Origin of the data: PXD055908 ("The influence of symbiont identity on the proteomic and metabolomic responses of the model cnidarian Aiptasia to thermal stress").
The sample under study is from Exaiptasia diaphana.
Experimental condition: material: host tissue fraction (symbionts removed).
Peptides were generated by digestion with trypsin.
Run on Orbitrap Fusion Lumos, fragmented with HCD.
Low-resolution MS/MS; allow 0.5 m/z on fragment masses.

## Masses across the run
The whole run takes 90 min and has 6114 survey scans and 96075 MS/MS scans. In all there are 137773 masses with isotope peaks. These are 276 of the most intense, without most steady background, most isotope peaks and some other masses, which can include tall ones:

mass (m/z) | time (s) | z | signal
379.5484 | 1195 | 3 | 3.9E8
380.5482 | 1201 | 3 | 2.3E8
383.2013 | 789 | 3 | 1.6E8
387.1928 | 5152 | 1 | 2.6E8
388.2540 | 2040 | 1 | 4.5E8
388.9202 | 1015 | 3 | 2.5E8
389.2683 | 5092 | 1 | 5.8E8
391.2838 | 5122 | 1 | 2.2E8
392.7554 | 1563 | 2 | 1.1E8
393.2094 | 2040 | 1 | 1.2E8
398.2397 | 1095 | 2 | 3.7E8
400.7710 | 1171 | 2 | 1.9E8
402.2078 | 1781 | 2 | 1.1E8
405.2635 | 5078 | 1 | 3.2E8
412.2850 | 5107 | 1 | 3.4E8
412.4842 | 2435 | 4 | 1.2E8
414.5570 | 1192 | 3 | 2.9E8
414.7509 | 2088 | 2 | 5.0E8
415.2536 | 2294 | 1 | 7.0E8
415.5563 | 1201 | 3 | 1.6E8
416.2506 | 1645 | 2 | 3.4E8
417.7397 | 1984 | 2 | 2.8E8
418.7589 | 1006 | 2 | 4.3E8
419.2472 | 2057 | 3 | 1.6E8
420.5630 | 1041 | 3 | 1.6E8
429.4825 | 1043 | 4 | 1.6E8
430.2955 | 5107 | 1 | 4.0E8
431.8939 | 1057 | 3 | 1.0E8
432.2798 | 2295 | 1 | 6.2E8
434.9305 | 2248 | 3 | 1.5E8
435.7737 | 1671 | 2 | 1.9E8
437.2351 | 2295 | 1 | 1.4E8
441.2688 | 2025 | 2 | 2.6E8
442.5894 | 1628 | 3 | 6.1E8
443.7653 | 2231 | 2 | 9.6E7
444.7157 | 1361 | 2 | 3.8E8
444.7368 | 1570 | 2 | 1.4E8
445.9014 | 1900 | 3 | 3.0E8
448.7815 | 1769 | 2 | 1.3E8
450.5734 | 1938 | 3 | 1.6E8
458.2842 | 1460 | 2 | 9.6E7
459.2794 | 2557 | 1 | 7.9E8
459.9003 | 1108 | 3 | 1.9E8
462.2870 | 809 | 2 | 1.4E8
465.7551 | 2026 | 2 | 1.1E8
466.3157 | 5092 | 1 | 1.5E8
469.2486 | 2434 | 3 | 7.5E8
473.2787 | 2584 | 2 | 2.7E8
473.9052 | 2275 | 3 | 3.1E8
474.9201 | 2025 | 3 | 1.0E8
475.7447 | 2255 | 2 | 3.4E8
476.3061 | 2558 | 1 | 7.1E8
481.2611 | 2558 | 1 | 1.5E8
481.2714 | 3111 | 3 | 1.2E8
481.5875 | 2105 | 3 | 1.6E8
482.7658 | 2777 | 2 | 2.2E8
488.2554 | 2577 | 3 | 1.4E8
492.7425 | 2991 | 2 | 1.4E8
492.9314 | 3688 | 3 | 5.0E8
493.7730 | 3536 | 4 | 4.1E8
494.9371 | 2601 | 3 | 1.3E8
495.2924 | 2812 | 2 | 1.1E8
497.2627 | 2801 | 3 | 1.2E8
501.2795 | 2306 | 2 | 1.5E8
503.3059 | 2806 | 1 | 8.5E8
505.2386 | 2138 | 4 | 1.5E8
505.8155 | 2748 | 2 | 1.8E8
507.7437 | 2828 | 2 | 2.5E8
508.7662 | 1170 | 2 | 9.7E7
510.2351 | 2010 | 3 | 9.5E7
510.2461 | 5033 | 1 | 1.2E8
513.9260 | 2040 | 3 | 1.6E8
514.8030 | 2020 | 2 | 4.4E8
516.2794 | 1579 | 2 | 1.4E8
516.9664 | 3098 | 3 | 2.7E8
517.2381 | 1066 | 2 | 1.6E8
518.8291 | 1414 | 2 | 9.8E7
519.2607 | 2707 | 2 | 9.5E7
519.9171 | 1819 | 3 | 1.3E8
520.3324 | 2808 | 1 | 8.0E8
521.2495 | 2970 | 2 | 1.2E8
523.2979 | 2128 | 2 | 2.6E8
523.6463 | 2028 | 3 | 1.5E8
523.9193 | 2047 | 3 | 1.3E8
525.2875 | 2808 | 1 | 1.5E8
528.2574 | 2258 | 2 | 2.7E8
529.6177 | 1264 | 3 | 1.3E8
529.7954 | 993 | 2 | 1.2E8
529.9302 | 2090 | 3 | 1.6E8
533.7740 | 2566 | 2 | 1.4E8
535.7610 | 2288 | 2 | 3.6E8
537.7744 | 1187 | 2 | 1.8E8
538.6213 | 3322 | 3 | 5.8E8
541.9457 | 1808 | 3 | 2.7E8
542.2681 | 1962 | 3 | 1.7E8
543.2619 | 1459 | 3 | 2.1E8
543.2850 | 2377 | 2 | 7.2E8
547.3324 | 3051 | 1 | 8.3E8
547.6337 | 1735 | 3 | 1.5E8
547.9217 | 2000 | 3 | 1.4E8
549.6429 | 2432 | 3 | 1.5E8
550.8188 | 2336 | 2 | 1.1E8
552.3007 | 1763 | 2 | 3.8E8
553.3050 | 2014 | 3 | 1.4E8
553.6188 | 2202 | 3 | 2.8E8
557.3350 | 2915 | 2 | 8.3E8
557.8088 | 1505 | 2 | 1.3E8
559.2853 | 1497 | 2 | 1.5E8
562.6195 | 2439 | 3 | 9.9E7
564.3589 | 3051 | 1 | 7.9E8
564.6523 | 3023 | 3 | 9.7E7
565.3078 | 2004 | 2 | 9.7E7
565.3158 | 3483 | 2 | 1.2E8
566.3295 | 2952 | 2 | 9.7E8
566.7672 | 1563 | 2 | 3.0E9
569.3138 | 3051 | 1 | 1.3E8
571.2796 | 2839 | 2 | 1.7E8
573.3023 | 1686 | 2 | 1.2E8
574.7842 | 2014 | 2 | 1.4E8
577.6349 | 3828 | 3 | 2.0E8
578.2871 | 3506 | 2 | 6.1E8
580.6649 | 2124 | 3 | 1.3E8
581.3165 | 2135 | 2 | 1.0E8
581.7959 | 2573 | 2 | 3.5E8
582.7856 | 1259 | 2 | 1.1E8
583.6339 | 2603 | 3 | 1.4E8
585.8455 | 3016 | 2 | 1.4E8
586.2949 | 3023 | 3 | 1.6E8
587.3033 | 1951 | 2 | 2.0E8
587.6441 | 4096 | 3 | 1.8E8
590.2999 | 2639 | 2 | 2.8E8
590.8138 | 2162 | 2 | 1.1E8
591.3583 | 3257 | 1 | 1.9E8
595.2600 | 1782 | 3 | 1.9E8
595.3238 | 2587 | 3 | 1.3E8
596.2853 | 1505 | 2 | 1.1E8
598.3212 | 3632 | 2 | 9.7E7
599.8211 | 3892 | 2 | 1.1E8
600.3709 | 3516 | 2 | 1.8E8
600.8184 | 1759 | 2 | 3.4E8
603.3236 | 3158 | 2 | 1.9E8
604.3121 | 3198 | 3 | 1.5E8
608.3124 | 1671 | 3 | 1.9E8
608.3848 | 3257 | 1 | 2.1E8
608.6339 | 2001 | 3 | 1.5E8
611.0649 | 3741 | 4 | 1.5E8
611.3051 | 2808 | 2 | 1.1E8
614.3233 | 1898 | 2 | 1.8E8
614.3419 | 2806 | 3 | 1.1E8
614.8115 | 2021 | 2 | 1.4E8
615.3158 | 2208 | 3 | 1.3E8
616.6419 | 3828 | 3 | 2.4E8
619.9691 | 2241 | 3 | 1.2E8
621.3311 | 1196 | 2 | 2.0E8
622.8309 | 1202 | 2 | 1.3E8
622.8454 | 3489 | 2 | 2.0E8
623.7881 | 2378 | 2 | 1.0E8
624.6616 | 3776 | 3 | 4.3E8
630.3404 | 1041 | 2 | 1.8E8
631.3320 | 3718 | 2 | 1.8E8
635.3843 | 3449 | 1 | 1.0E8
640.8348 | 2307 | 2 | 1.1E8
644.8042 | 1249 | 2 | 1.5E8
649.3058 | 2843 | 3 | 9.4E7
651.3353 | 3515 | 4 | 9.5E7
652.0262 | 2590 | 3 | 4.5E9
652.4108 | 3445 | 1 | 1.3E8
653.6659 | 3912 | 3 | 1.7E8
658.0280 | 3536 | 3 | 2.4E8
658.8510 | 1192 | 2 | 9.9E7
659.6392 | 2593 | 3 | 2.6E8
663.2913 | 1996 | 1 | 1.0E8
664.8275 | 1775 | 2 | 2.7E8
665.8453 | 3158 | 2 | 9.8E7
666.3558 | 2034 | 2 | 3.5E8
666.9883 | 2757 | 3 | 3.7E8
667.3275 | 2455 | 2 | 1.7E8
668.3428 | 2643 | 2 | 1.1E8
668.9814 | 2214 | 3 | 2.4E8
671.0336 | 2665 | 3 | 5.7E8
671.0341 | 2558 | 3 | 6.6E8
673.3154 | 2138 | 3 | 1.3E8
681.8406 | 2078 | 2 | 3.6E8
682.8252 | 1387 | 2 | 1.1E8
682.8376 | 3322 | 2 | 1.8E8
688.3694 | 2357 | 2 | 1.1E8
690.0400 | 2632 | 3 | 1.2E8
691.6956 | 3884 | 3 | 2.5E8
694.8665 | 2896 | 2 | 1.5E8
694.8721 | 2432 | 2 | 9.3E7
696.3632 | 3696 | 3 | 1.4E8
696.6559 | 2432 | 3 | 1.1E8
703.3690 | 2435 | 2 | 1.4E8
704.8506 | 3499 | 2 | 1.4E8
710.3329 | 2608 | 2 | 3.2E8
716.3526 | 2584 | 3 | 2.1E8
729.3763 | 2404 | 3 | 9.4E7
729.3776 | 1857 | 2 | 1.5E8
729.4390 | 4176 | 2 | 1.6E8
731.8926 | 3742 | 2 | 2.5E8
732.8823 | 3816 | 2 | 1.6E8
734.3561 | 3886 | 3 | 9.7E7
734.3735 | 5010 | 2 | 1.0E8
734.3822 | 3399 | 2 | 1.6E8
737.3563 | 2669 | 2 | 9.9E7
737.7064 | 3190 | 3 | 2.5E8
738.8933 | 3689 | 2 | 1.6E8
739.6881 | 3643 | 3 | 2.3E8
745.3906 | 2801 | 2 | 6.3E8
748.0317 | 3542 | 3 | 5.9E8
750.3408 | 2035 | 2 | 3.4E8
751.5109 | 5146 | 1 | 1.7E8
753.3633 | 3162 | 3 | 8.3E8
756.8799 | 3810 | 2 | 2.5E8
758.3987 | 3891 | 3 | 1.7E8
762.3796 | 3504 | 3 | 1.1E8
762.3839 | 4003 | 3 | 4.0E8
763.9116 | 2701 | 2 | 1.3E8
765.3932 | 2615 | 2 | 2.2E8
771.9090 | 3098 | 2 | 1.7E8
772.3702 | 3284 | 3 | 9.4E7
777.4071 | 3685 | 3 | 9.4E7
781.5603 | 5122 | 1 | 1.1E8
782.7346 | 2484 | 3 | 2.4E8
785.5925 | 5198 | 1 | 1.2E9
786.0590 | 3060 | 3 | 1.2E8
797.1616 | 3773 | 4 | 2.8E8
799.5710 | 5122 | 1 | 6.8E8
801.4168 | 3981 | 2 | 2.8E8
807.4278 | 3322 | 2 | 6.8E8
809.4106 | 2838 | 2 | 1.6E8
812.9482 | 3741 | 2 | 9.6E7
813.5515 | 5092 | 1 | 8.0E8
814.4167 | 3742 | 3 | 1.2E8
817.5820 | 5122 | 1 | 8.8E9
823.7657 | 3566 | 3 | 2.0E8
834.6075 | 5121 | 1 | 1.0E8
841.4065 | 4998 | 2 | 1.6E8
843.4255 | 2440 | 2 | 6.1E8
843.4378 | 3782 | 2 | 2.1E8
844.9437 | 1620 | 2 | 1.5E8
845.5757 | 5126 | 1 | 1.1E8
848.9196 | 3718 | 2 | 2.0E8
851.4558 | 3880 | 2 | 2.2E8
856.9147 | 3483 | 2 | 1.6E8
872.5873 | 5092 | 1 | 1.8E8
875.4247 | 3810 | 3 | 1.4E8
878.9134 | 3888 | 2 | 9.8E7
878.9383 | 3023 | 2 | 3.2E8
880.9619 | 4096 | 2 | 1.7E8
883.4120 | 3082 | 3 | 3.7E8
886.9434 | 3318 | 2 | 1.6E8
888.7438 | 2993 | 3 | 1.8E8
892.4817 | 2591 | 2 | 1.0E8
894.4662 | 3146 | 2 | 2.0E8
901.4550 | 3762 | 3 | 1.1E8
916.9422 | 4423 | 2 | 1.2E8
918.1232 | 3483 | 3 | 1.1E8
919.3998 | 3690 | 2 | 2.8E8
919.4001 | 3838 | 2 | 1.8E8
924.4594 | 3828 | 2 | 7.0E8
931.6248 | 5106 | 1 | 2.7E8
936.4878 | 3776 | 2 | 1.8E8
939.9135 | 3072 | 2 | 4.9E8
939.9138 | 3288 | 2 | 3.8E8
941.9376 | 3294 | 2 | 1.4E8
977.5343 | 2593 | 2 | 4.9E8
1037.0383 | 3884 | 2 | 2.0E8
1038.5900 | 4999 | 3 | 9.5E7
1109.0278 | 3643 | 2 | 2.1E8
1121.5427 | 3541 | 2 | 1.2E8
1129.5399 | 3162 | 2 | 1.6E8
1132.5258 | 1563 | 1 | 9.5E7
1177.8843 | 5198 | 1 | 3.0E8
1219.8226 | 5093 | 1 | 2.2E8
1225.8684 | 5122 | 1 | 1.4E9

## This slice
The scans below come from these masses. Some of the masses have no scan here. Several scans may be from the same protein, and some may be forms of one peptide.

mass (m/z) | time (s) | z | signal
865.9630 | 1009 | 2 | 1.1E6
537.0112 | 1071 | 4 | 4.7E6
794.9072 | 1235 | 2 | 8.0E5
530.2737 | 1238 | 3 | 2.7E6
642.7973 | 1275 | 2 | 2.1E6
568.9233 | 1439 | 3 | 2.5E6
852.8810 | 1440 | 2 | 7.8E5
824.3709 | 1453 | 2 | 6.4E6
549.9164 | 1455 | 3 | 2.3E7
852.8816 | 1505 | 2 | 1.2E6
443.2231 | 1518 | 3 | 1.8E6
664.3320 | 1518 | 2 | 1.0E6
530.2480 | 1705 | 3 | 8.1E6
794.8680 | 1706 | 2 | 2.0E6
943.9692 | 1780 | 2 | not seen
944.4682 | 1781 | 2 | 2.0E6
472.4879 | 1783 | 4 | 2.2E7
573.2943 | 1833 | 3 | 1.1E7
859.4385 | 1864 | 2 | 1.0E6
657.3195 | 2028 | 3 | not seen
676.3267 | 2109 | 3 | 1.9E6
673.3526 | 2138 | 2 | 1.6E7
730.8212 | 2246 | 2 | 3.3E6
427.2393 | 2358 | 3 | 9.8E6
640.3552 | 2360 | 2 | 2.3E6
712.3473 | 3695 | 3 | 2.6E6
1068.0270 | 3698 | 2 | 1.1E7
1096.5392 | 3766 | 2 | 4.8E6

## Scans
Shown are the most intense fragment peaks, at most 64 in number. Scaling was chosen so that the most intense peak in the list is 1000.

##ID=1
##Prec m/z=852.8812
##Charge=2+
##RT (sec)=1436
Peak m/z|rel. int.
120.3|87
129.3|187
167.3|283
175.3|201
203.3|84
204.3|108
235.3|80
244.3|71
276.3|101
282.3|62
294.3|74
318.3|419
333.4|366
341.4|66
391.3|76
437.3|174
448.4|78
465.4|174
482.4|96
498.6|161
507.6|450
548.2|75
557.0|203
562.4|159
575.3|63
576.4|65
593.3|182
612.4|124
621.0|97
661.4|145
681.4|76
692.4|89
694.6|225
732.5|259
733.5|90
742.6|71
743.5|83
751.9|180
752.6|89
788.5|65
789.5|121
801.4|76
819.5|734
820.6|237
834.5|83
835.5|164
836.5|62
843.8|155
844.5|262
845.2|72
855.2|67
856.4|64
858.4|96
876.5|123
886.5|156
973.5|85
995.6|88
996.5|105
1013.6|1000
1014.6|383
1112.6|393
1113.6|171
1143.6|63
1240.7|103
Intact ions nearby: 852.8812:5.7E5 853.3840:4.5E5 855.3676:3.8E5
Leading candidate: SDDFQVH[Carbamidomethyl]SAVNDASR
Estimated probability: 90%
Fragment annotation:
- imm F, 120.3
- y1+, 175.3
- b2+, 203.3
- y2-H2O+, 244.3
- b3+, 318.3
- y3+, 333.4
- a4+, 437.3
- y4+, 448.4
- b4+, 465.4
- y9-H2O++, 498.6
- y9++, 507.6
- y10++, 557.0
- y5+, 562.4
- b5-H2O+, 575.3
- b5-NH3+, 576.4
- b5+, 593.3
- y11++, 621.0
- y6+, 661.4
- b6+, 692.4
- y12++, 694.6
- y7+, 732.5
- y7+ isotope, 733.5
- y13++, 751.9
- y8-H2O+, 801.4
- y8+, 819.5
- y8+ isotope, 820.6
- a7+, 858.4
- b7+, 886.5
- b8+, 973.5
- y9-H2O+, 995.6
- y9-NH3+, 996.5
- y9+, 1013.6
- y9+ isotope, 1014.6
- y10+, 1112.6
- y10+ isotope, 1113.6
- b10+, 1143.6
- y11+, 1240.7

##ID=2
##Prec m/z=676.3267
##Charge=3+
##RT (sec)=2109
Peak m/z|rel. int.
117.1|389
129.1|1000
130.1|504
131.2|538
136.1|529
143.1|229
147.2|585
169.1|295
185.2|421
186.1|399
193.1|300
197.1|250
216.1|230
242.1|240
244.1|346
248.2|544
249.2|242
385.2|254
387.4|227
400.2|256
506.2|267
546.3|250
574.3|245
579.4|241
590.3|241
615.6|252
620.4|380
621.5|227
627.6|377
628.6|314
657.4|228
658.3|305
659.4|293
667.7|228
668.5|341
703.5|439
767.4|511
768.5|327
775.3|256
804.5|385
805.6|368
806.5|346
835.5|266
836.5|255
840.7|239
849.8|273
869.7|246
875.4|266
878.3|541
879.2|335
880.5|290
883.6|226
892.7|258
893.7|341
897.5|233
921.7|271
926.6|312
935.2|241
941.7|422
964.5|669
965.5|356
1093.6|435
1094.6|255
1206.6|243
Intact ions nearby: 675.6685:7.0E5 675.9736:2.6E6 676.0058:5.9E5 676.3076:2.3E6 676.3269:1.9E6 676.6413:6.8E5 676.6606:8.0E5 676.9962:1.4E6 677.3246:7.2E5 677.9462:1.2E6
Leading candidate: [Carbamidomethyl]-TNGSSNNETGKIFGSLDTK
Estimated probability: 65%
Not ruled out: TNGSSNNE[Carbamidomethyl]TGKIFGSLDTK [5%]
The peaks do not settle the modification site.
Fragment annotation, assuming the first:
- y1-H2O+, 129.1
- a1+, 131.2
- y1+, 147.2
- y2+, 248.2
- b4-NH3+, 400.2
- y5-NH3+, 546.3
- b11++, 574.3
- a6+, 590.3
- y6+, 620.4
- y7+, 767.4
- y7+ isotope, 768.5
- y16++, 849.8
- y17++, 878.3
- y8+, 880.5
- y18++, 935.2

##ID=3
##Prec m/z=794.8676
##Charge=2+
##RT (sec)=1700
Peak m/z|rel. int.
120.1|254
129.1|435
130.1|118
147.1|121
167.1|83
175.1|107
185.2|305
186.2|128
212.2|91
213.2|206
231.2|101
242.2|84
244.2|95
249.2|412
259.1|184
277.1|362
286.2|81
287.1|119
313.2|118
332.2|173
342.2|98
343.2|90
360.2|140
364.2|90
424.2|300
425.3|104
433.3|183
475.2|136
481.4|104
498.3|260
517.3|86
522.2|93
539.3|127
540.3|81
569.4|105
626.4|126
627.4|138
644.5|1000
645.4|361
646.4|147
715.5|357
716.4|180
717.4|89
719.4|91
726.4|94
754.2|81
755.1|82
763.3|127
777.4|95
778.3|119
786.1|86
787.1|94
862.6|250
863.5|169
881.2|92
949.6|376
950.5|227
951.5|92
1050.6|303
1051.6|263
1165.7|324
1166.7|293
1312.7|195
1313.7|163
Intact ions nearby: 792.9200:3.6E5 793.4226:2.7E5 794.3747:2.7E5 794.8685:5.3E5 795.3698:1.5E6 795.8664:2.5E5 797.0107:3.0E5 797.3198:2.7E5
Leading candidate: M[Oxidation]EFDTSFAPNTGKK
Estimated probability: 99%
Fragment annotation:
- y1-H2O+, 129.1
- y1+, 147.1
- a2+, 249.2
- b2-H2O+, 259.1
- b2+, 277.1
- y3+, 332.2
- b3+, 424.2
- b3+ isotope, 425.3
- y4+, 433.3
- y9++, 475.2
- b4+, 539.3
- y6-NH3+, 627.4
- y6+, 644.5
- y6+ isotope, 645.4
- y7+, 715.5
- y7+ isotope, 716.4
- parent-H2O++, 786.1
- y8+, 862.6
- y8+ isotope, 863.5
- y9+, 949.6
- y9+ isotope, 950.5
- y10+, 1050.6
- y11+, 1165.7
- y11+ isotope, 1166.7
- y12+, 1312.7
- y12+ isotope, 1313.7

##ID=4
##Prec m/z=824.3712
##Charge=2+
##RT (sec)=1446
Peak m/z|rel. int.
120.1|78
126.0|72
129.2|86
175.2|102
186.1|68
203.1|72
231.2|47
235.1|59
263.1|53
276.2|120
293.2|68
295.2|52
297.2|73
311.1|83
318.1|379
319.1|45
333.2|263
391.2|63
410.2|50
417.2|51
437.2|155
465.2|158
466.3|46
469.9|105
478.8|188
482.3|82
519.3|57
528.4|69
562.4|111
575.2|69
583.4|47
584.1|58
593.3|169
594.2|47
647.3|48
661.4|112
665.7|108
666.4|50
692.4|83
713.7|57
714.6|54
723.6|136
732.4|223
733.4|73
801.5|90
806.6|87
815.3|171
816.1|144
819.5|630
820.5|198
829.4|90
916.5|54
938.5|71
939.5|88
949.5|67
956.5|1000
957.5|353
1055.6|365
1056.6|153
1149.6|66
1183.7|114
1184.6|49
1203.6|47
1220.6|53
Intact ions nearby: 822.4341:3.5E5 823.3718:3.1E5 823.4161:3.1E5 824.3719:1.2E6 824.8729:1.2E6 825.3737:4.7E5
Compared with scan 1, this peptide measures about 57.02 Da lighter. The peaks in common include scan 1's b5+, b6+, y1+, y3+, y5+, y6+, y7+ and y8+. Shifted by that mass, divided by the ion's charge: that scan's b7+ to 829.4, b8+ to 916.5, y9+ to 956.5, y9++ to 478.8, y10+ to 1055.6.
Leading candidate: SDDFQVHSAVNDASR
Estimated probability: 99%
Fragment annotation:
- imm F, 120.1
- y1+, 175.2
- b2-NH3+, 186.1
- b2+, 203.1
- b3+, 318.1
- y3+, 333.2
- y8++, 410.2
- a4+, 437.2
- b4+, 465.2
- b4+ isotope, 466.3
- y9-H2O++, 469.9
- y9++, 478.8
- y10-H2O++, 519.3
- y10++, 528.4
- y5+, 562.4
- b5-H2O+, 575.2
- y11-H2O++, 583.4
- b5+, 593.3
- b5+ isotope, 594.2
- y6+, 661.4
- y12++, 665.7
- b6+, 692.4
- y13++, 723.6
- y7+, 732.4
- y7+ isotope, 733.4
- y8-H2O+ or a7+, 801.5
- parent-H2O++, 815.3
- y8+, 819.5
- y8+ isotope, 820.5
- b7+, 829.4
- b8+, 916.5
- y9-H2O+, 938.5
- y9-NH3+, 939.5
- y9+, 956.5
- y9+ isotope, 957.5
- y10+, 1055.6
- y10+ isotope, 1056.6
- y11+, 1183.7
- y11+ isotope, 1184.6

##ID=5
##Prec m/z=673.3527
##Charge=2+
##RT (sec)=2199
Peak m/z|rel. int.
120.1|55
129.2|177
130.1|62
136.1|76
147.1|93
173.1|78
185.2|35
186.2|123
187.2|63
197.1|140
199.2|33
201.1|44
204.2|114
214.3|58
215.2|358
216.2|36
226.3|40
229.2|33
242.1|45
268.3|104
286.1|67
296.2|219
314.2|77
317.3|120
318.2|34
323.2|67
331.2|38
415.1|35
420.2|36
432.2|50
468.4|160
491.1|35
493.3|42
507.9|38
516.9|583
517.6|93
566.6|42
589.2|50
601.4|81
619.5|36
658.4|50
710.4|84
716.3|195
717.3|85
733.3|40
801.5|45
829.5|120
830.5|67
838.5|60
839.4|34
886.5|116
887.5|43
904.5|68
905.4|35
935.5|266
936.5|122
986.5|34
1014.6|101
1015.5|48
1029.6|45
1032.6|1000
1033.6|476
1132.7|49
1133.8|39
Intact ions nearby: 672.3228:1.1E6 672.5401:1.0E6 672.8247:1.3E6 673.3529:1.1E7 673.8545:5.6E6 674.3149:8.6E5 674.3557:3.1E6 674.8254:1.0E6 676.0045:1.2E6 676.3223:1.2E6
Leading candidate: [Acetyl]-ATVPPKYDDLGK
Estimated probability: 99%
Fragment annotation:
- y1-H2O+, 129.2
- imm Y, 136.1
- y1+, 147.1
- y2-H2O+, 186.2
- b2-H2O+, 197.1
- y2+, 204.2
- b2+, 215.2
- b3-H2O+, 296.2
- b3+, 314.2
- y3+, 317.3
- y4+, 432.2
- y8++, 468.4
- y9++, 516.9
- b6-NH3+, 619.5
- y6+, 710.4
- y7+, 838.5
- y7+ isotope, 839.4
- a8+, 886.5
- y8+, 935.5
- y8+ isotope, 936.5
- y9-H2O+, 1014.6
- y9-H2O+ isotope, 1015.5
- b9+, 1029.6
- y9+, 1032.6
- y9+ isotope, 1033.6

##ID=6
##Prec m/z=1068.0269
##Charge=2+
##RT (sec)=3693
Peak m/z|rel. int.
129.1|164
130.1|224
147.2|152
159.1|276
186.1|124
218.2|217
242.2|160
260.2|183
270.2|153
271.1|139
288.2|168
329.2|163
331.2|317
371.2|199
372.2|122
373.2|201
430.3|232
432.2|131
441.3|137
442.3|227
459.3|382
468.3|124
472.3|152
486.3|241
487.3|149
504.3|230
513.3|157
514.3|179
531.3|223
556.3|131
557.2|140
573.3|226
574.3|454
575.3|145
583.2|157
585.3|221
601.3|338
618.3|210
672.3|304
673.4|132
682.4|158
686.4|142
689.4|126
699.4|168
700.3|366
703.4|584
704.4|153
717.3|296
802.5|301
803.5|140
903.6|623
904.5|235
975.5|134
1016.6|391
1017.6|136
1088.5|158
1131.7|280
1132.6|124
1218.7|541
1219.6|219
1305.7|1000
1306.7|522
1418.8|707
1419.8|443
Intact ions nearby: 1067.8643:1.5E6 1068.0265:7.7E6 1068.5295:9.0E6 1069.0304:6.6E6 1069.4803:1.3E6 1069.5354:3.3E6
Leading candidate: WTTDNVLSSDITVEDQIAK
Estimated probability: 99%
Fragment annotation:
- y1-H2O+, 129.1
- y1-NH3+, 130.1
- y1+, 147.2
- y2+, 218.2
- a2+, 260.2
- b2-H2O+, 270.2
- b2+, 288.2
- y3+, 331.2
- b3-H2O+, 371.2
- y4-H2O+, 441.3
- y4-NH3+, 442.3
- y4+, 459.3
- b4-H2O+, 486.3
- b4+, 504.3
- y5-H2O+, 556.3
- y5-NH3+ or y10-H2O++, 557.2
- y5+, 574.3
- y5+ isotope, 575.3
- b5-NH3+, 601.3
- b5+, 618.3
- y6-NH3+, 686.4
- a6+, 689.4
- b6-H2O+, 699.4
- b6-NH3+, 700.3
- y6+, 703.4
- y6+ isotope, 704.4
- b6+, 717.3
- y7+, 802.5
- y7+ isotope, 803.5
- y8+, 903.6
- y8+ isotope, 904.5
- y9+, 1016.6
- y9+ isotope, 1017.6
- y10+, 1131.7
- y10+ isotope, 1132.6
- y11+, 1218.7
- y11+ isotope, 1219.6
- y12+, 1305.7
- y12+ isotope, 1306.7
- y13+, 1418.8
- y13+ isotope, 1419.8

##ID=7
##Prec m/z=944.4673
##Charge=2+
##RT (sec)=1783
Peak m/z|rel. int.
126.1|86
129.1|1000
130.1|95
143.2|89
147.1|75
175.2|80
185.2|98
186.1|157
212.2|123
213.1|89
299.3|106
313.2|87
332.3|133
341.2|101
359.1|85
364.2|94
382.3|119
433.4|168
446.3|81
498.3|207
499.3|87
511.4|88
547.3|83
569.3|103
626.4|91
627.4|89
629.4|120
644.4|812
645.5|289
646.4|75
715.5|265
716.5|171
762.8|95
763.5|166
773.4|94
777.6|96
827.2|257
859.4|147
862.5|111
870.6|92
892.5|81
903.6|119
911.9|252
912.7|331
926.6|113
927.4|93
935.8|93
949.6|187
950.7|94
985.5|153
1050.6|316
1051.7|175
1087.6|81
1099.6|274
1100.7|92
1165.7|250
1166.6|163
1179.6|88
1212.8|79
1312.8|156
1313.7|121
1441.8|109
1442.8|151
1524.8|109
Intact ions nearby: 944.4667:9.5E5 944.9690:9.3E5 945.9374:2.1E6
Leading candidate: GLKM[Oxidation]EFDTSFAPNTGKK with an M+1 precursor
Estimated probability: 99%
Fragment annotation:
- y1-H2O+, 129.1
- a2+, 143.2
- y1+, 147.1
- b3+, 299.3
- y3+, 332.3
- y4+, 433.4
- b4+, 446.3
- y5+ or a5+, 547.3
- y6-H2O+, 626.4
- y6+, 644.4
- y6+ isotope, 645.5
- y7+, 715.5
- y8+, 862.5
- y9+, 949.6
- y9+ isotope, 950.7
- y10+, 1050.6
- y10+ isotope, 1051.7
- y11+, 1165.7
- y11+ isotope, 1166.6
- y12+, 1312.8
- y12+ isotope, 1313.7
- y13+, 1441.8

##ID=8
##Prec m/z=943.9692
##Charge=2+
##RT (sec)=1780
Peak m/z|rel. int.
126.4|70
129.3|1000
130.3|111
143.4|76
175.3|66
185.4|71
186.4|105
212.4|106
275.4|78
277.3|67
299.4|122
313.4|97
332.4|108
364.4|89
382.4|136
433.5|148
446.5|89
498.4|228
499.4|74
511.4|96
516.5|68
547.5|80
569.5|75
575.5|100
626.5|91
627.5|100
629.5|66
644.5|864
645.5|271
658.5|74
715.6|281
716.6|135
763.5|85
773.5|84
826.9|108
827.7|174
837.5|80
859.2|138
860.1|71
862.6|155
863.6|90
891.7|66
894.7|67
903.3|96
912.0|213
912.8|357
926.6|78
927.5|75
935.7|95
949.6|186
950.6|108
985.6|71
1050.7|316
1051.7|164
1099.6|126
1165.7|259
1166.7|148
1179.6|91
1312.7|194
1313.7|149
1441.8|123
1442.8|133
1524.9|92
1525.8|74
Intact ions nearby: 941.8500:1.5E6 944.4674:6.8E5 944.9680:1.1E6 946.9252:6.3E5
Against scan 3, the neutral mass is about 298.20 Da heavier. Recurring here: that scan's y4+, y6+, y7+, y8+, y9+, y10+, y11+ and y12+. Moved by the same mass: that scan's b2+ to 575.5 (b5+ here), b4+ to 837.5 (b7+ here).
Leading candidate: GLKM[Oxidation]EFDTSFAPNTGKK
Estimated probability: 99%
Fragment annotation:
- y1-H2O+ or y2-H2O++, 129.3
- a2+, 143.4
- y2+, 275.4
- b3+, 299.4
- y3+, 332.4
- y4+, 433.5
- b4+, 446.5
- y5+, 547.5
- b5+, 575.5
- y6-H2O+, 626.5
- y6-NH3+, 627.5
- y6+, 644.5
- y6+ isotope, 645.5
- y7+, 715.6
- y7+ isotope, 716.6
- b7+, 837.5
- y15++, 859.2
- y8+, 862.6
- y8+ isotope, 863.6
- y9+, 949.6
- y9+ isotope, 950.6
- y10+, 1050.7
- y10+ isotope, 1051.7
- y11+, 1165.7
- y11+ isotope, 1166.7
- y12+, 1312.7
- y12+ isotope, 1313.7
- y13+, 1441.8
- y13+ isotope, 1442.8

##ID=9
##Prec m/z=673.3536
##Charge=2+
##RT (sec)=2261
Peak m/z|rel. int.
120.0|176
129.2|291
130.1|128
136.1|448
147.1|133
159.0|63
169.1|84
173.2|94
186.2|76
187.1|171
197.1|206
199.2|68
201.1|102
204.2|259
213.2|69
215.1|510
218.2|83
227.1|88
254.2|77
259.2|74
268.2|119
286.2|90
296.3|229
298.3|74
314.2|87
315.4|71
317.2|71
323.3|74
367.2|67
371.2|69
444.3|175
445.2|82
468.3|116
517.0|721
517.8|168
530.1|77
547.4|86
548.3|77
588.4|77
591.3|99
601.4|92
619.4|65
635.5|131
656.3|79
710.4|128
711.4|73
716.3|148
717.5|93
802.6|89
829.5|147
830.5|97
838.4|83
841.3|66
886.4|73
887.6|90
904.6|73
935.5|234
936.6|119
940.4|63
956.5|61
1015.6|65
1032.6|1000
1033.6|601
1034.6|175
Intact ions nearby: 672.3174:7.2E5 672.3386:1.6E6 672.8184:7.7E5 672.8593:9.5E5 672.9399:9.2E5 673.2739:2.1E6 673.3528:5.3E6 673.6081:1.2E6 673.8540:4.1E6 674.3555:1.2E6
The same precursor as scan 5. Shared peaks include that scan's y2+, y3+, y6+, y7+, y8+, y8++, y9+ and y9++.
Leading candidate: [Acetyl]-ATVPPKYDDLGK
Estimated probability: 99%
Fragment annotation:
- y1-H2O+, 129.2
- imm Y, 136.1
- y1+, 147.1
- y2-H2O+, 186.2
- a2+ or y2-NH3+, 187.1
- b2-H2O+, 197.1
- y2+, 204.2
- b2+, 215.1
- a3+, 286.2
- b3-H2O+, 296.3
- b3+, 314.2
- y3+, 317.2
- y8++, 468.3
- y9++, 517.0
- y5+, 547.4
- b6-NH3+, 619.4
- y6+, 710.4
- y6+ isotope, 711.4
- y7+, 838.4
- y8+, 935.5
- y8+ isotope, 936.6
- y9-NH3+, 1015.6
- y9+, 1032.6
- y9+ isotope, 1033.6

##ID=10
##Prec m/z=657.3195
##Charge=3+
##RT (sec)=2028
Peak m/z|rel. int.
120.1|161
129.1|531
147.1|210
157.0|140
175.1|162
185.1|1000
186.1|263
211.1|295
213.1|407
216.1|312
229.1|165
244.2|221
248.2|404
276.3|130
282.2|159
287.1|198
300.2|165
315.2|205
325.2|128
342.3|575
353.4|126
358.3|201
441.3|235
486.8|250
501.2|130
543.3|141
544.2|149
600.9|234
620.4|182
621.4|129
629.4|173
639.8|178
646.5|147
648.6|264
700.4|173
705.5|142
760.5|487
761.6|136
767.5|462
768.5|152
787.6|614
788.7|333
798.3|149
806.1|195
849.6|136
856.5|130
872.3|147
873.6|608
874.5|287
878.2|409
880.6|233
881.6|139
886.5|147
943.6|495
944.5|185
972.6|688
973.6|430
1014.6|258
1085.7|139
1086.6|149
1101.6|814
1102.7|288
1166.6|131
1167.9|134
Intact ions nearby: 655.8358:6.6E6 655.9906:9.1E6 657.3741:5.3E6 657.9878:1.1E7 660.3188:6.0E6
Leading candidate: TNGSSNNETGKIFGSLDTK
Estimated probability: 99%
Fragment annotation:
- imm F, 120.1
- y1-H2O+, 129.1
- y1+, 147.1
- b2+, 216.1
- y2+, 248.2
- y5++, 282.2
- b6-H2O+, 543.3
- b6-NH3+, 544.2
- y6+, 620.4
- y12++, 648.6
- y13++, 705.5
- y7+, 767.5
- y7+ isotope, 768.5
- y15++, 806.1
- y16++, 849.6
- y17++, 878.2
- y8+, 880.6
- y8+ isotope, 881.6
- y11+, 1166.6

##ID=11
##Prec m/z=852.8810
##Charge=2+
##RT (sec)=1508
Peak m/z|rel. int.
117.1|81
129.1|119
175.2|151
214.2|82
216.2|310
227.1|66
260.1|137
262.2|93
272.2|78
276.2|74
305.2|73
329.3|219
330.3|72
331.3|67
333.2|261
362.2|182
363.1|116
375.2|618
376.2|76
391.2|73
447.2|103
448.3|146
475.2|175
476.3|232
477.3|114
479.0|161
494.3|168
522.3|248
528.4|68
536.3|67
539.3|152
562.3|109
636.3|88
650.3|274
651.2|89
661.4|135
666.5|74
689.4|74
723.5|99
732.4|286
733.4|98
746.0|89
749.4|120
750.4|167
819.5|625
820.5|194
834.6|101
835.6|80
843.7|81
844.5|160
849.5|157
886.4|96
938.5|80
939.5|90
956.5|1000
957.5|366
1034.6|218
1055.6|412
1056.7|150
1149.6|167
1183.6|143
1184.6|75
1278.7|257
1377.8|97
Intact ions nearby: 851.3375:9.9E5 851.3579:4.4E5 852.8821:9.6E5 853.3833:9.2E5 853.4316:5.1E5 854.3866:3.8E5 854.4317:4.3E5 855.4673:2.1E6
Same precursor as scan 1. A modification may sit on another residue here, which would move the fragments between the two sites. Recurring here: scan 1's b7+, y1+, y3+, y4+, y5+, y6+, y7+ and y8+.
Leading candidate: [Carbamidomethyl]-SDDFQVHSAVNDASR
Estimated probability: 75%
Fragment annotation:
- a1+, 117.1
- y1+, 175.2
- b2+, 260.1
- y2+, 262.2
- y3+, 333.2
- b3+, 375.2
- b3+ isotope, 376.2
- y4+, 448.3
- y9++, 479.0
- a4+, 494.3
- b4+, 522.3
- y10++, 528.4
- y5+, 562.3
- b5+, 650.3
- b5+ isotope, 651.2
- y6+, 661.4
- y13++, 723.5
- y7+, 732.4
- y7+ isotope, 733.4
- b6+, 749.4
- y8+, 819.5
- y8+ isotope, 820.5
- parent-H2O++, 843.7
- b7+, 886.4
- y9-H2O+, 938.5
- y9-NH3+, 939.5
- y9+, 956.5
- y9+ isotope, 957.5
- y10+, 1055.6
- y10+ isotope, 1056.7
- y11+, 1183.6
- y11+ isotope, 1184.6

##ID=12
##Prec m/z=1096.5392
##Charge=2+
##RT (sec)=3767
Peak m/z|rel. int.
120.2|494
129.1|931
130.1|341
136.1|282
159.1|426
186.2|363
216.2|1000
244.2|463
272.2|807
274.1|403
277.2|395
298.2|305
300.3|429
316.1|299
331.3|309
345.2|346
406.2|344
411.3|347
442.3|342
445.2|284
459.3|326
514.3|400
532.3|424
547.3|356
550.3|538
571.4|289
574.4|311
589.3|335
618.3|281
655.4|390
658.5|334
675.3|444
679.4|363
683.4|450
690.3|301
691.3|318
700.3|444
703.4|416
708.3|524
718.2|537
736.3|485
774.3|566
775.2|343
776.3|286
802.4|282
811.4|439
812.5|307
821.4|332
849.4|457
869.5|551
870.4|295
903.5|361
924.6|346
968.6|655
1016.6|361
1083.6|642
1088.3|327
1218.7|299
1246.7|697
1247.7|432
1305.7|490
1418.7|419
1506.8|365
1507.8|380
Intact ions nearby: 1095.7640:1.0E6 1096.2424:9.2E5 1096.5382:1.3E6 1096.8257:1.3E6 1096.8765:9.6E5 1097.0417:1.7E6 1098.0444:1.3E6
Compared with scan 6, the neutral mass is about 57.02 Da heavier. The peaks in common include that scan's y5+, y6+, y7+, y8+, y9+, y11+, y12+ and y13+. Moved by the same mass: that scan's b2+ to 345.2, b5+ to 675.3, b6+ to 774.3.
Leading candidate: [Carbamidomethyl]-WTTDNVLSSDITVEDQIAK
Estimated probability: 85%
Fragment annotation:
- imm W, 159.1
- a1+, 216.2
- b1+, 244.2
- y3+, 331.3
- b2+, 345.2
- y4+, 459.3
- y5+, 574.4
- b5+, 675.3
- y6+, 703.4
- b6+, 774.3
- b6+ isotope, 775.2
- y7+, 802.4
- b7-H2O+, 869.5
- y8+, 903.5
- y17++, 924.6
- y9+, 1016.6
- y11+, 1218.7
- y12+, 1305.7
- y13+, 1418.7

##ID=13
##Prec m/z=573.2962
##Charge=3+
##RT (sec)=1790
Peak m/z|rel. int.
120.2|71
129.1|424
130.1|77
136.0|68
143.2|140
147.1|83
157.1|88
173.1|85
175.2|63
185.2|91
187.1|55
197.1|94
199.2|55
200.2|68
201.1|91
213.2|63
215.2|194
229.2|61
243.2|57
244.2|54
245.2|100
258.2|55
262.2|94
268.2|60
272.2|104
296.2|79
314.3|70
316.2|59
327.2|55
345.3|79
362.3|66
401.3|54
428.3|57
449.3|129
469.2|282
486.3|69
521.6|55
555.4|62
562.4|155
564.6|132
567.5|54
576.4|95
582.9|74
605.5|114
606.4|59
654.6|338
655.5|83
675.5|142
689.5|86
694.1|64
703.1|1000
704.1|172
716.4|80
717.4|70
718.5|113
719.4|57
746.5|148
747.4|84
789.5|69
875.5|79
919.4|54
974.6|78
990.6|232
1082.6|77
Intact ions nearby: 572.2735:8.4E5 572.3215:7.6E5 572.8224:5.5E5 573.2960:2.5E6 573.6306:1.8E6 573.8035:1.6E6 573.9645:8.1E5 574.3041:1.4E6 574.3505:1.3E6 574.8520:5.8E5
Relative to scan 9, the neutral mass is about 372.17 Da heavier. Recurring here: that scan's b2+ and b3+. Shifted by that mass, divided by the ion's charge: that scan's y2+ to 576.4 (y5+ here), y3+ to 689.5 (y6+ here), y5+ to 919.4 (y8+ here), y6+ to 1082.6 (y9+ here), y8++ to 654.6 (y11++ here).
Leading candidate: [Acetyl]-ATVPPKYDDLGKESR
Estimated probability: 99%
Fragment annotation:
- imm Y, 136.0
- y1-H2O+, 157.1
- y1+, 175.2
- b2-H2O+, 197.1
- b2+, 215.2
- y2-NH3+, 245.2
- y2+, 262.2
- b3-H2O+, 296.2
- b3+, 314.3
- y6++, 345.3
- y12+++, 469.2
- parent-H2O+++, 567.5
- y5+, 576.4
- y11++, 654.6
- y6+, 689.5
- y12++, 703.1
- y8+, 919.4
- y9+, 1082.6

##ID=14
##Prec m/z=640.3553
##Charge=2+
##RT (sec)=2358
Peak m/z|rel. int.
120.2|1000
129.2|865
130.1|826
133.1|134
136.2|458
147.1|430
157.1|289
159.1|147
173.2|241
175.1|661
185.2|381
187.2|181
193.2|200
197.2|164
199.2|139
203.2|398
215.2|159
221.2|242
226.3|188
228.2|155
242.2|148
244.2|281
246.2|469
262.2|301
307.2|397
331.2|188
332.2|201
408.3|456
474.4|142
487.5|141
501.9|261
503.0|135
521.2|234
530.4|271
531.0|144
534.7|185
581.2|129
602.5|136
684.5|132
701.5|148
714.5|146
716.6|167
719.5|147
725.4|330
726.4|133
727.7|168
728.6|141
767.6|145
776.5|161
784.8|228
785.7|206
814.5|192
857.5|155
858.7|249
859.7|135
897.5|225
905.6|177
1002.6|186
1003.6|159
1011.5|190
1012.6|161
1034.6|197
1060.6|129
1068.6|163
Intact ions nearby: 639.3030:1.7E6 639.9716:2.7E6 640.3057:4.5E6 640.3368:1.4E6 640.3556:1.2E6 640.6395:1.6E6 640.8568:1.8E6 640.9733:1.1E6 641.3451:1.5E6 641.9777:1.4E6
Leading candidate: GYGPGFVKLDVK
Estimated probability: 99%
Fragment annotation:
- imm F, 120.2
- y1-H2O+, 129.2
- imm Y, 136.2
- y1+, 147.1
- a2+, 193.2
- b2-H2O+, 203.2
- b2+, 221.2
- y2-H2O+, 228.2
- y2+, 246.2
- y4+, 474.4
- y9++, 501.9
- y10++, 530.4
- y5+, 602.5
- y6-NH3+, 684.5
- y6+, 701.5
- y8+, 905.6
- y9+, 1002.6
- b10+, 1034.6

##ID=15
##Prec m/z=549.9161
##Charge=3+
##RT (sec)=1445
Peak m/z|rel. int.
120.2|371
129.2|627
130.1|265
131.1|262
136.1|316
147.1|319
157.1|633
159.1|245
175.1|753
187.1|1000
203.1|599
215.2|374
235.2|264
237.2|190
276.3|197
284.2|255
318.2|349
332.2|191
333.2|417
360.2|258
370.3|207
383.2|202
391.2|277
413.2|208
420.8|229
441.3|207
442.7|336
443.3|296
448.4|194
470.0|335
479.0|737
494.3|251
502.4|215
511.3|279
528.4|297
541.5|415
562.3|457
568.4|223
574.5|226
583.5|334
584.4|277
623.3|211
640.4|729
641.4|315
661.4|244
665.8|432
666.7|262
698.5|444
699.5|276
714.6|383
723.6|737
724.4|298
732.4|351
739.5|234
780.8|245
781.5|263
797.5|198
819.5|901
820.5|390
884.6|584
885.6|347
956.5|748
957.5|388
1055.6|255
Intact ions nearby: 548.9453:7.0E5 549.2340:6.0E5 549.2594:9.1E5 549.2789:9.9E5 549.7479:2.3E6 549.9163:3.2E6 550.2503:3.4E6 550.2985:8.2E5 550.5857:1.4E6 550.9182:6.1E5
The same neutral mass as scan 4, in a different charge state and at about the same time. Shared peaks include scan 4's y7+, y8+, y9+, y9++, y10+, y10++, y12++ and y13++.
Leading candidate: SDDFQVHSAVNDASR
Estimated probability: 99%
Fragment annotation:
- imm F, 120.2
- y1+ or a2+, 175.1
- b2+, 203.1
- b3+, 318.2
- y3+, 333.2
- y4+, 448.4
- y9++, 479.0
- b9++, 494.3
- y10++, 528.4
- y5+, 562.3
- y6+, 661.4
- y12++, 665.8
- y13++, 723.6
- y7+, 732.4
- y14++, 780.8
- y8+, 819.5
- y8+ isotope, 820.5
- y9+, 956.5
- y9+ isotope, 957.5
- y10+, 1055.6

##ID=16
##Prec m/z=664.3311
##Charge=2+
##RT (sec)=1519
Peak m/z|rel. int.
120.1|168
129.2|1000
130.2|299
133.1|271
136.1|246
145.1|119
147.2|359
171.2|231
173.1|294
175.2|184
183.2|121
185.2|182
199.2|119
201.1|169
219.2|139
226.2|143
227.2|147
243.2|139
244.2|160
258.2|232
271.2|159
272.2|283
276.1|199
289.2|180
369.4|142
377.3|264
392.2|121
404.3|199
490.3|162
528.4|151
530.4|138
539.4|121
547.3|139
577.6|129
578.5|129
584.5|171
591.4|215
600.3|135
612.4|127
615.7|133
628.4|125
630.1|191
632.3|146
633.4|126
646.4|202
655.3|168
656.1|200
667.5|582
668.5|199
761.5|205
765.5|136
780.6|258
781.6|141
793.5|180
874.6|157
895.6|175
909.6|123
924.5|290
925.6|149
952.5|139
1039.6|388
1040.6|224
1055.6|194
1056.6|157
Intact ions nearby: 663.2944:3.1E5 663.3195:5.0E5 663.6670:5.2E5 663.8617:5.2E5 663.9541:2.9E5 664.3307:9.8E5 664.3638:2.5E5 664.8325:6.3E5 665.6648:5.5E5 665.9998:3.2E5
Leading candidate: C[Carbamidomethyl]KDYGITLTEK
Estimated probability: 99%
Fragment annotation:
- y1-H2O+, 129.2
- a1+, 133.1
- imm Y, 136.1
- y1+, 147.2
- y2-H2O+, 258.2
- b2-H2O+, 271.2
- b2-NH3+, 272.2
- y2+, 276.1
- b2+, 289.2
- y3+, 377.3
- b3+, 404.3
- y4+, 490.3
- y10++, 584.5
- y5+, 591.4
- parent-H2O++, 655.3
- y7+, 761.5
- y8+, 924.5
- y8+ isotope, 925.6
- y9+, 1039.6
- y9+ isotope, 1040.6

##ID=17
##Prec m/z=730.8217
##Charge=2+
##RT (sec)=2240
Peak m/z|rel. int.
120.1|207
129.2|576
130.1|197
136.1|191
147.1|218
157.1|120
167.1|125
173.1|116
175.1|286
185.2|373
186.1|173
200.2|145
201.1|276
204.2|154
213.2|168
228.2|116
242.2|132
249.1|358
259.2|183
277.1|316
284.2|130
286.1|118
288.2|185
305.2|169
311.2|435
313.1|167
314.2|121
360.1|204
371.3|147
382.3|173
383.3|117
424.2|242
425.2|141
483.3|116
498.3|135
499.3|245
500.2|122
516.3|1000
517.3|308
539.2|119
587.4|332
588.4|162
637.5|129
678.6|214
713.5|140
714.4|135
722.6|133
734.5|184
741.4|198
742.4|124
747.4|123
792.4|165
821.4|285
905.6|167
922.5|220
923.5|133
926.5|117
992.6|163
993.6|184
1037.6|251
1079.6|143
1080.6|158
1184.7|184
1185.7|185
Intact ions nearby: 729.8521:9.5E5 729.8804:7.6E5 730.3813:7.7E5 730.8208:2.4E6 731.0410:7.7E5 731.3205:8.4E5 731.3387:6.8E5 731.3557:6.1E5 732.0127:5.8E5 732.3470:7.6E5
Against scan 3, the neutral mass is about 128.09 Da lighter. Recurring here: that scan's b2+, b3+, b4+ and y1+. Moved by the same mass: scan 3's y3+ to 204.2 (y2+ here), y4+ to 305.2 (y3+ here), y6+ to 516.3 (y5+ here), y7+ to 587.4 (y6+ here), y8+ to 734.5 (y7+ here).
Leading candidate: M[Oxidation]EFDTSFAPNTGK
Estimated probability: 99%
Fragment annotation:
- y1-H2O+, 129.2
- y1+, 147.1
- y2+, 204.2
- a2+, 249.1
- b2-H2O+, 259.2
- b2+, 277.1
- y3-NH3+, 288.2
- y3+, 305.2
- b3+, 424.2
- y5-H2O+, 498.3
- y5-NH3+, 499.3
- y5+, 516.3
- y5+ isotope, 517.3
- b4+, 539.2
- y6+, 587.4
- y6+ isotope, 588.4
- y7+, 734.5
- y8+, 821.4
- y9+, 922.5
- y9+ isotope, 923.5
- y10+, 1037.6
- y11+, 1184.7

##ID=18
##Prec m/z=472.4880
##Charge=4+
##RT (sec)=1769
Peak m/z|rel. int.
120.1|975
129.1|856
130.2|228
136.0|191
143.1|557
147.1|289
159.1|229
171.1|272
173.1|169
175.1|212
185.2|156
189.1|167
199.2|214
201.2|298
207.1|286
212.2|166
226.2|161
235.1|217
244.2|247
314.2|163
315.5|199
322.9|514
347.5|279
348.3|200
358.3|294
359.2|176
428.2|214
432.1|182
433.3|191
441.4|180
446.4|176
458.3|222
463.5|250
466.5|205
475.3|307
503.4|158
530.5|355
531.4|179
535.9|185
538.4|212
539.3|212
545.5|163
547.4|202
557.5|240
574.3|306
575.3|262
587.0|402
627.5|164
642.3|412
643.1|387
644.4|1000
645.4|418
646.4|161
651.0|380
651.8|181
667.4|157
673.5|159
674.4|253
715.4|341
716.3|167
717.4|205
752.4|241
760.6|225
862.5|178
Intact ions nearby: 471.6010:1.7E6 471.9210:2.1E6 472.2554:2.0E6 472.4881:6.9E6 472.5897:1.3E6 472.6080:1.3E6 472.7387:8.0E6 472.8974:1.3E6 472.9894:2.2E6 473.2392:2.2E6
The same neutral mass as scan 8, in a different charge state and at about the same time. Shared peaks include scan 8's b4+, y4+, y5+, y6+, y7+ and y8+.
Leading candidate: GLKM[Oxidation]EFDTSFAPNTGKK
Estimated probability: 99%
Fragment annotation:
- imm F, 120.1
- y1-H2O+, 129.1
- a2+, 143.1
- y1+, 147.1
- b2+, 171.1
- y6++, 322.9
- b4-H2O+, 428.2
- y4+, 433.3
- b4+, 446.4
- y9++, 475.3
- y14+++, 530.5
- y5+, 547.4
- b10++, 587.0
- y6+, 644.4
- y6+ isotope, 645.4
- y7+, 715.4
- y7+ isotope, 716.3
- y8+, 862.5

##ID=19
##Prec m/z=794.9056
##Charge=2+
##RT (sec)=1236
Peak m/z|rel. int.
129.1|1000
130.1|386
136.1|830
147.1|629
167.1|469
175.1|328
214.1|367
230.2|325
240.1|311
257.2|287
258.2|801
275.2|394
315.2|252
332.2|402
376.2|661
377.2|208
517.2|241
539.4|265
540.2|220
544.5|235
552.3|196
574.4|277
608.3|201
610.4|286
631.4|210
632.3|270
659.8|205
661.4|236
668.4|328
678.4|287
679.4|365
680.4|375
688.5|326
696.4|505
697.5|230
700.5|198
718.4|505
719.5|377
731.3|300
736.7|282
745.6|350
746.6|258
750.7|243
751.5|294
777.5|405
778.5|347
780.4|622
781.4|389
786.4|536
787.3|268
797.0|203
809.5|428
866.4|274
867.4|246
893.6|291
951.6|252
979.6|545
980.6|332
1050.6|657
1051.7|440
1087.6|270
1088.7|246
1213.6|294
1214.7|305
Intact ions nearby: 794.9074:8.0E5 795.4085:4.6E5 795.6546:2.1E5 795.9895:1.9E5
Leading candidate: VNNSSH[Carbamidomethyl]LGLAYTQK
Estimated probability: 90%
Fragment annotation:
- y1-H2O+, 129.1
- imm Y, 136.1
- y1+, 147.1
- b2+, 214.1
- y2-H2O+, 257.2
- y2+, 275.2
- y3+, 376.2
- y3+ isotope, 377.2
- y4+, 539.4
- y9++, 544.5
- y5+, 610.4
- y11++, 631.4
- b6-H2O+, 678.4
- y12++, 688.5
- b6+, 696.4
- b6+ isotope, 697.5
- y13++, 745.6
- y7+, 780.4
- y7+ isotope, 781.4
- b7+, 809.5
- b8+, 866.4
- y8+, 893.6
- a9+, 951.6
- b9+, 979.6
- b9+ isotope, 980.6
- b10+, 1050.6
- b10+ isotope, 1051.7
- y9+, 1087.6
- b11+, 1213.6

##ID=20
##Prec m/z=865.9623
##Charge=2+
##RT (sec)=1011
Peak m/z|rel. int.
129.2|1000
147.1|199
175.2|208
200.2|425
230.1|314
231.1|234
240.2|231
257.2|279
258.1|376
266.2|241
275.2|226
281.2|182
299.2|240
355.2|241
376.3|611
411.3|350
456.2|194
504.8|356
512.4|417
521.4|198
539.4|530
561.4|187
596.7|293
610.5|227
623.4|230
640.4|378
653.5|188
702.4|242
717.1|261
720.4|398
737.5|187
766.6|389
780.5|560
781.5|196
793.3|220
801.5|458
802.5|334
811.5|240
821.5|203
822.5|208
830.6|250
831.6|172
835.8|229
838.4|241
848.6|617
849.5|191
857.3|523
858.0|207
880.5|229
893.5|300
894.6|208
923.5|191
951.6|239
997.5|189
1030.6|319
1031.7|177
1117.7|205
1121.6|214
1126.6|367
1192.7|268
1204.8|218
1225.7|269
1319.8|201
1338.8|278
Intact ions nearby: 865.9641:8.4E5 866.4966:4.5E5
Relative to scan 19, the neutral mass is about 142.11 Da heavier. Recurring here: scan 19's y1+, y2+, y3+, y4+, y5+, y7+ and y8+. Shifted by that mass: scan 19's b6+ to 838.4 (b8+ here), b7+ to 951.6 (b9+ here), b9+ to 1121.6 (b11+ here), b10+ to 1192.7 (b12+ here).
Leading candidate: AKVNNSSHLGLAYTQK
Estimated probability: 99%
Fragment annotation:
- y1-H2O+, 129.2
- y1+, 147.1
- b2+, 200.2
- y2-H2O+, 257.2
- y2+, 275.2
- b3-H2O+, 281.2
- b3+, 299.2
- y3+, 376.3
- b10++, 504.8
- y4-H2O+, 521.4
- y4+, 539.4
- b11++, 561.4
- y5+, 610.5
- y13++, 717.1
- y14++, 766.6
- y7+, 780.5
- y7+ isotope, 781.5
- b8-NH3+ or y15-H2O++, 821.5
- y15++, 830.6
- b8+, 838.4
- parent-H2O++, 857.3
- y8+, 893.5
- y8+ isotope, 894.6
- a9+, 923.5
- b9+, 951.6
- y9+, 1030.6
- y9+ isotope, 1031.7
- y10+, 1117.7
- b11+, 1121.6
- b12+, 1192.7
- y11+, 1204.8
- b13-NH3+, 1338.8

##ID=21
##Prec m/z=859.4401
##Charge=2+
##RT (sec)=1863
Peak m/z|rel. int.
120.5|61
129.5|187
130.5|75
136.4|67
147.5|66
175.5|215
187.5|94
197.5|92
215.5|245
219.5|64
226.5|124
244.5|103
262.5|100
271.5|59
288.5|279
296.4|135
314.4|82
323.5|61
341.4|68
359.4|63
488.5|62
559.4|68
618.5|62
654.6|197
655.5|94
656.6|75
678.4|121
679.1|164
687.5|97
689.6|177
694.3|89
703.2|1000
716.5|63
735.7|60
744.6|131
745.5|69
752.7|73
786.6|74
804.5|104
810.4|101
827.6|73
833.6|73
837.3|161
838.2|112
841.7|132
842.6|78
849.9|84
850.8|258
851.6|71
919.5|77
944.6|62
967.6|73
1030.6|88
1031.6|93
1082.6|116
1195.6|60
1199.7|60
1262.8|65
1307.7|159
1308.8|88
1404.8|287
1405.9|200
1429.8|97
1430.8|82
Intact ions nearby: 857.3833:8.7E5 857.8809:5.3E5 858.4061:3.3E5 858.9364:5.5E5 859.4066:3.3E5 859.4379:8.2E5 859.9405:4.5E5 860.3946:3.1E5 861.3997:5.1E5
The same neutral mass as scan 13, at another charge. Recurring here: scan 13's b3+, y2+, y6+, y8+, y9+, y11++ and y12++.
Leading candidate: [Acetyl]-ATVPPKYDDLGKESR
Estimated probability: 99%
Fragment annotation:
- y2+, 262.5
- b3+, 314.4
- y5-NH3+, 559.4
- b6-H2O+, 618.5
- y11++, 654.6
- y6+, 689.6
- y12++, 703.2
- y13++, 752.7
- y7-H2O+, 786.6
- y7+, 804.5
- parent-H2O++, 850.8
- y8+, 919.5
- y9+, 1082.6
- b11+, 1199.7
- y11+, 1307.7
- y11+ isotope, 1308.8
- y12+, 1404.8
- y12+ isotope, 1405.9

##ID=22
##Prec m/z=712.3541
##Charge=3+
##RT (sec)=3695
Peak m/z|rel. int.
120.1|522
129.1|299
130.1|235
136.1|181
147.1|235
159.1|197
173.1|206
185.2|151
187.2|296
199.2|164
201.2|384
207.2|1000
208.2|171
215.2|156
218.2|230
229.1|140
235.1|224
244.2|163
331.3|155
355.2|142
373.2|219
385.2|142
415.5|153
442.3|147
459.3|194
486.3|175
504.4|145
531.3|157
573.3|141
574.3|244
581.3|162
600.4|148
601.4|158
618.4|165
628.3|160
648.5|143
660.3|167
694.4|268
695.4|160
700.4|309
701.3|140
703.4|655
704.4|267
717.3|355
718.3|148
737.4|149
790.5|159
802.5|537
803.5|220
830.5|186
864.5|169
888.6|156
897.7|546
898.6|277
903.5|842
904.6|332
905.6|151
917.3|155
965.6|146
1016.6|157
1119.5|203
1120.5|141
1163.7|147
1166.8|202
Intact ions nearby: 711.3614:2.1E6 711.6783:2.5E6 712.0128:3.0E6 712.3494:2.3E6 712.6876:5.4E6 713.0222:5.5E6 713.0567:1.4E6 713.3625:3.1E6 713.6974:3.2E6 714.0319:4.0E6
Same neutral mass as scan 6, at another charge and at about the same time. Shared peaks include that scan's y2+, y3+, y4+, y5+, y6+, y7+, y8+ and y9+.
Leading candidate: WTTDNVLSSDITVEDQIAK
Estimated probability: 99%
Fragment annotation:
- y1-H2O+, 129.1
- y1+, 147.1
- imm W, 159.1
- y2+, 218.2
- y3+, 331.3
- y4-NH3+, 442.3
- y4+, 459.3
- y5+, 574.3
- b5+, 618.4
- y6+, 703.4
- y6+ isotope, 704.4
- b6+, 717.3
- b6+ isotope, 718.3
- y7+, 802.5
- y7+ isotope, 803.5
- b7+, 830.5
- y8+, 903.5
- y8+ isotope, 904.6
- y9+, 1016.6
- b10+, 1119.5
- b10+ isotope, 1120.5

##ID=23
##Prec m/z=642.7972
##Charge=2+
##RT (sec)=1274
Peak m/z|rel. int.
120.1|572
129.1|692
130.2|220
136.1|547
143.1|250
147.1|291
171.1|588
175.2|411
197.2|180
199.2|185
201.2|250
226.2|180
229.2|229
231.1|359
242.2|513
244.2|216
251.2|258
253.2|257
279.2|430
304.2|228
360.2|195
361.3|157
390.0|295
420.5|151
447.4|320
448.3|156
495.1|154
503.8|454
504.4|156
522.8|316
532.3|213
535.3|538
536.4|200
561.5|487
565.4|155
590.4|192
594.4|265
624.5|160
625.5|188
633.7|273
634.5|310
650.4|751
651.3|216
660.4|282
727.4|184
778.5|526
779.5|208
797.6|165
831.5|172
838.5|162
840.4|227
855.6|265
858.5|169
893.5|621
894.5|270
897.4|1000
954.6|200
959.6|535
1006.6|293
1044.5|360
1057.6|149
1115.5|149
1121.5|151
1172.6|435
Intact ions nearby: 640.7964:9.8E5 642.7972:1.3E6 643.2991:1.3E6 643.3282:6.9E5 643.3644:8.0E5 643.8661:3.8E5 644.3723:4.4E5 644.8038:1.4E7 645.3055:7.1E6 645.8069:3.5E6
Leading candidate: YDLDKDTC[Carbamidomethyl]VR
Estimated probability: 99%
Fragment annotation:
- y1+, 175.2
- a2+, 251.2
- b2+, 279.2
- y6++, 390.0
- y7++, 447.4
- y8++, 503.8
- y4+, 535.3
- y4+ isotope, 536.4
- y9++, 561.5
- parent-H2O++, 633.7
- y5+, 650.4
- y5+ isotope, 651.3
- y6+, 778.5
- y6+ isotope, 779.5
- y7+, 893.5
- y7+ isotope, 894.5
- y8+, 1006.6
- y9+, 1121.5

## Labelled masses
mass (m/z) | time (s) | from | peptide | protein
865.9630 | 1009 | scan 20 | AKVNNSSHLGLAYTQK | Voltage-dependent anion-selective channel protein 2 (A0A913WQV4)
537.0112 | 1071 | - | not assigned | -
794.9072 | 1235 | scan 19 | VNNSSH[Carbamidomethyl]LGLAYTQK | Voltage-dependent anion-selective channel protein 2 (A0A913WQV4)
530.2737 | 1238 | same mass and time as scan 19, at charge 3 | VNNSSH[Carbamidomethyl]LGLAYTQK | Voltage-dependent anion-selective channel protein 2 (A0A913WQV4)
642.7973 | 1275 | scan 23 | YDLDKDTC[Carbamidomethyl]VR | Voltage-dependent anion-selective channel protein 2 (A0A913WQV4)
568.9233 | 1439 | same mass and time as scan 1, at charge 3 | SDDFQVH[Carbamidomethyl]SAVNDASR | Voltage-dependent anion-selective channel protein 2 (A0A913WQV4)
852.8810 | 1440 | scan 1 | SDDFQVH[Carbamidomethyl]SAVNDASR | Voltage-dependent anion-selective channel protein 2 (A0A913WQV4)
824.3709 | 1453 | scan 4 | SDDFQVHSAVNDASR | Voltage-dependent anion-selective channel protein 2 (A0A913WQV4)
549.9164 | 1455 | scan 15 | SDDFQVHSAVNDASR | Voltage-dependent anion-selective channel protein 2 (A0A913WQV4)
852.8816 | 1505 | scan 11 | [Carbamidomethyl]-SDDFQVHSAVNDASR (uncertain) | Voltage-dependent anion-selective channel protein 2 (A0A913WQV4), if the peptide is right
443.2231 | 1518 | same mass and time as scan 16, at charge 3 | C[Carbamidomethyl]KDYGITLTEK | Voltage-dependent anion-selective channel protein 2 (A0A913WQV4)
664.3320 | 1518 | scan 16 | C[Carbamidomethyl]KDYGITLTEK | Voltage-dependent anion-selective channel protein 2 (A0A913WQV4)
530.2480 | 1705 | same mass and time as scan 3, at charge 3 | M[Oxidation]EFDTSFAPNTGKK | Voltage-dependent anion-selective channel protein 2 (A0A913WQV4)
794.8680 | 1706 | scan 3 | M[Oxidation]EFDTSFAPNTGKK | Voltage-dependent anion-selective channel protein 2 (A0A913WQV4)
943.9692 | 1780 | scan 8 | GLKM[Oxidation]EFDTSFAPNTGKK | Voltage-dependent anion-selective channel protein 2 (A0A913WQV4)
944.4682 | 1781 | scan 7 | GLKM[Oxidation]EFDTSFAPNTGKK with an M+1 precursor | Voltage-dependent anion-selective channel protein 2 (A0A913WQV4)
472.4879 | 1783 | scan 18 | GLKM[Oxidation]EFDTSFAPNTGKK | Voltage-dependent anion-selective channel protein 2 (A0A913WQV4)
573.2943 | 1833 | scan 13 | [Acetyl]-ATVPPKYDDLGKESR | Voltage-dependent anion-selective channel protein 2 (A0A913WQV4)
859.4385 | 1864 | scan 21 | [Acetyl]-ATVPPKYDDLGKESR | Voltage-dependent anion-selective channel protein 2 (A0A913WQV4)
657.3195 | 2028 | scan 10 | TNGSSNNETGKIFGSLDTK | Voltage-dependent anion-selective channel protein 2 (A0A913WQV4)
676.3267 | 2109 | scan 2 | [Carbamidomethyl]-TNGSSNNETGKIFGSLDTK (uncertain) | Voltage-dependent anion-selective channel protein 2 (A0A913WQV4), if the peptide is right
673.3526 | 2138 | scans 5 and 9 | [Acetyl]-ATVPPKYDDLGK | Voltage-dependent anion-selective channel protein 2 (A0A913WQV4)
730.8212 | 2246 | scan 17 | M[Oxidation]EFDTSFAPNTGK | Voltage-dependent anion-selective channel protein 2 (A0A913WQV4)
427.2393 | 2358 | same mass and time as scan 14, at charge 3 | GYGPGFVKLDVK | Voltage-dependent anion-selective channel protein 2 (A0A913WQV4)
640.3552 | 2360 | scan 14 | GYGPGFVKLDVK | Voltage-dependent anion-selective channel protein 2 (A0A913WQV4)
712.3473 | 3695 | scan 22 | WTTDNVLSSDITVEDQIAK | Voltage-dependent anion-selective channel protein 2 (A0A913WQV4)
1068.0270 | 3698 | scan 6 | WTTDNVLSSDITVEDQIAK | Voltage-dependent anion-selective channel protein 2 (A0A913WQV4)
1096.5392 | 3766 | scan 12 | [Carbamidomethyl]-WTTDNVLSSDITVEDQIAK | Voltage-dependent anion-selective channel protein 2 (A0A913WQV4)

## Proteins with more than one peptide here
- Scans 1, 3, 4, 5, 6, 7, 8, 9, 10, 12, 13, 14, 15, 16, 17, 18, 19, 20, 21, 22 and 23: 13 peptides of Voltage-dependent anion-selective channel protein 2 (A0A913WQV4). These scans cover residues 2-16, 22-33, 44-62, 65-111, 176-190 and 226-251 of its 284 residues. Scans 2 and 11 may belong here too.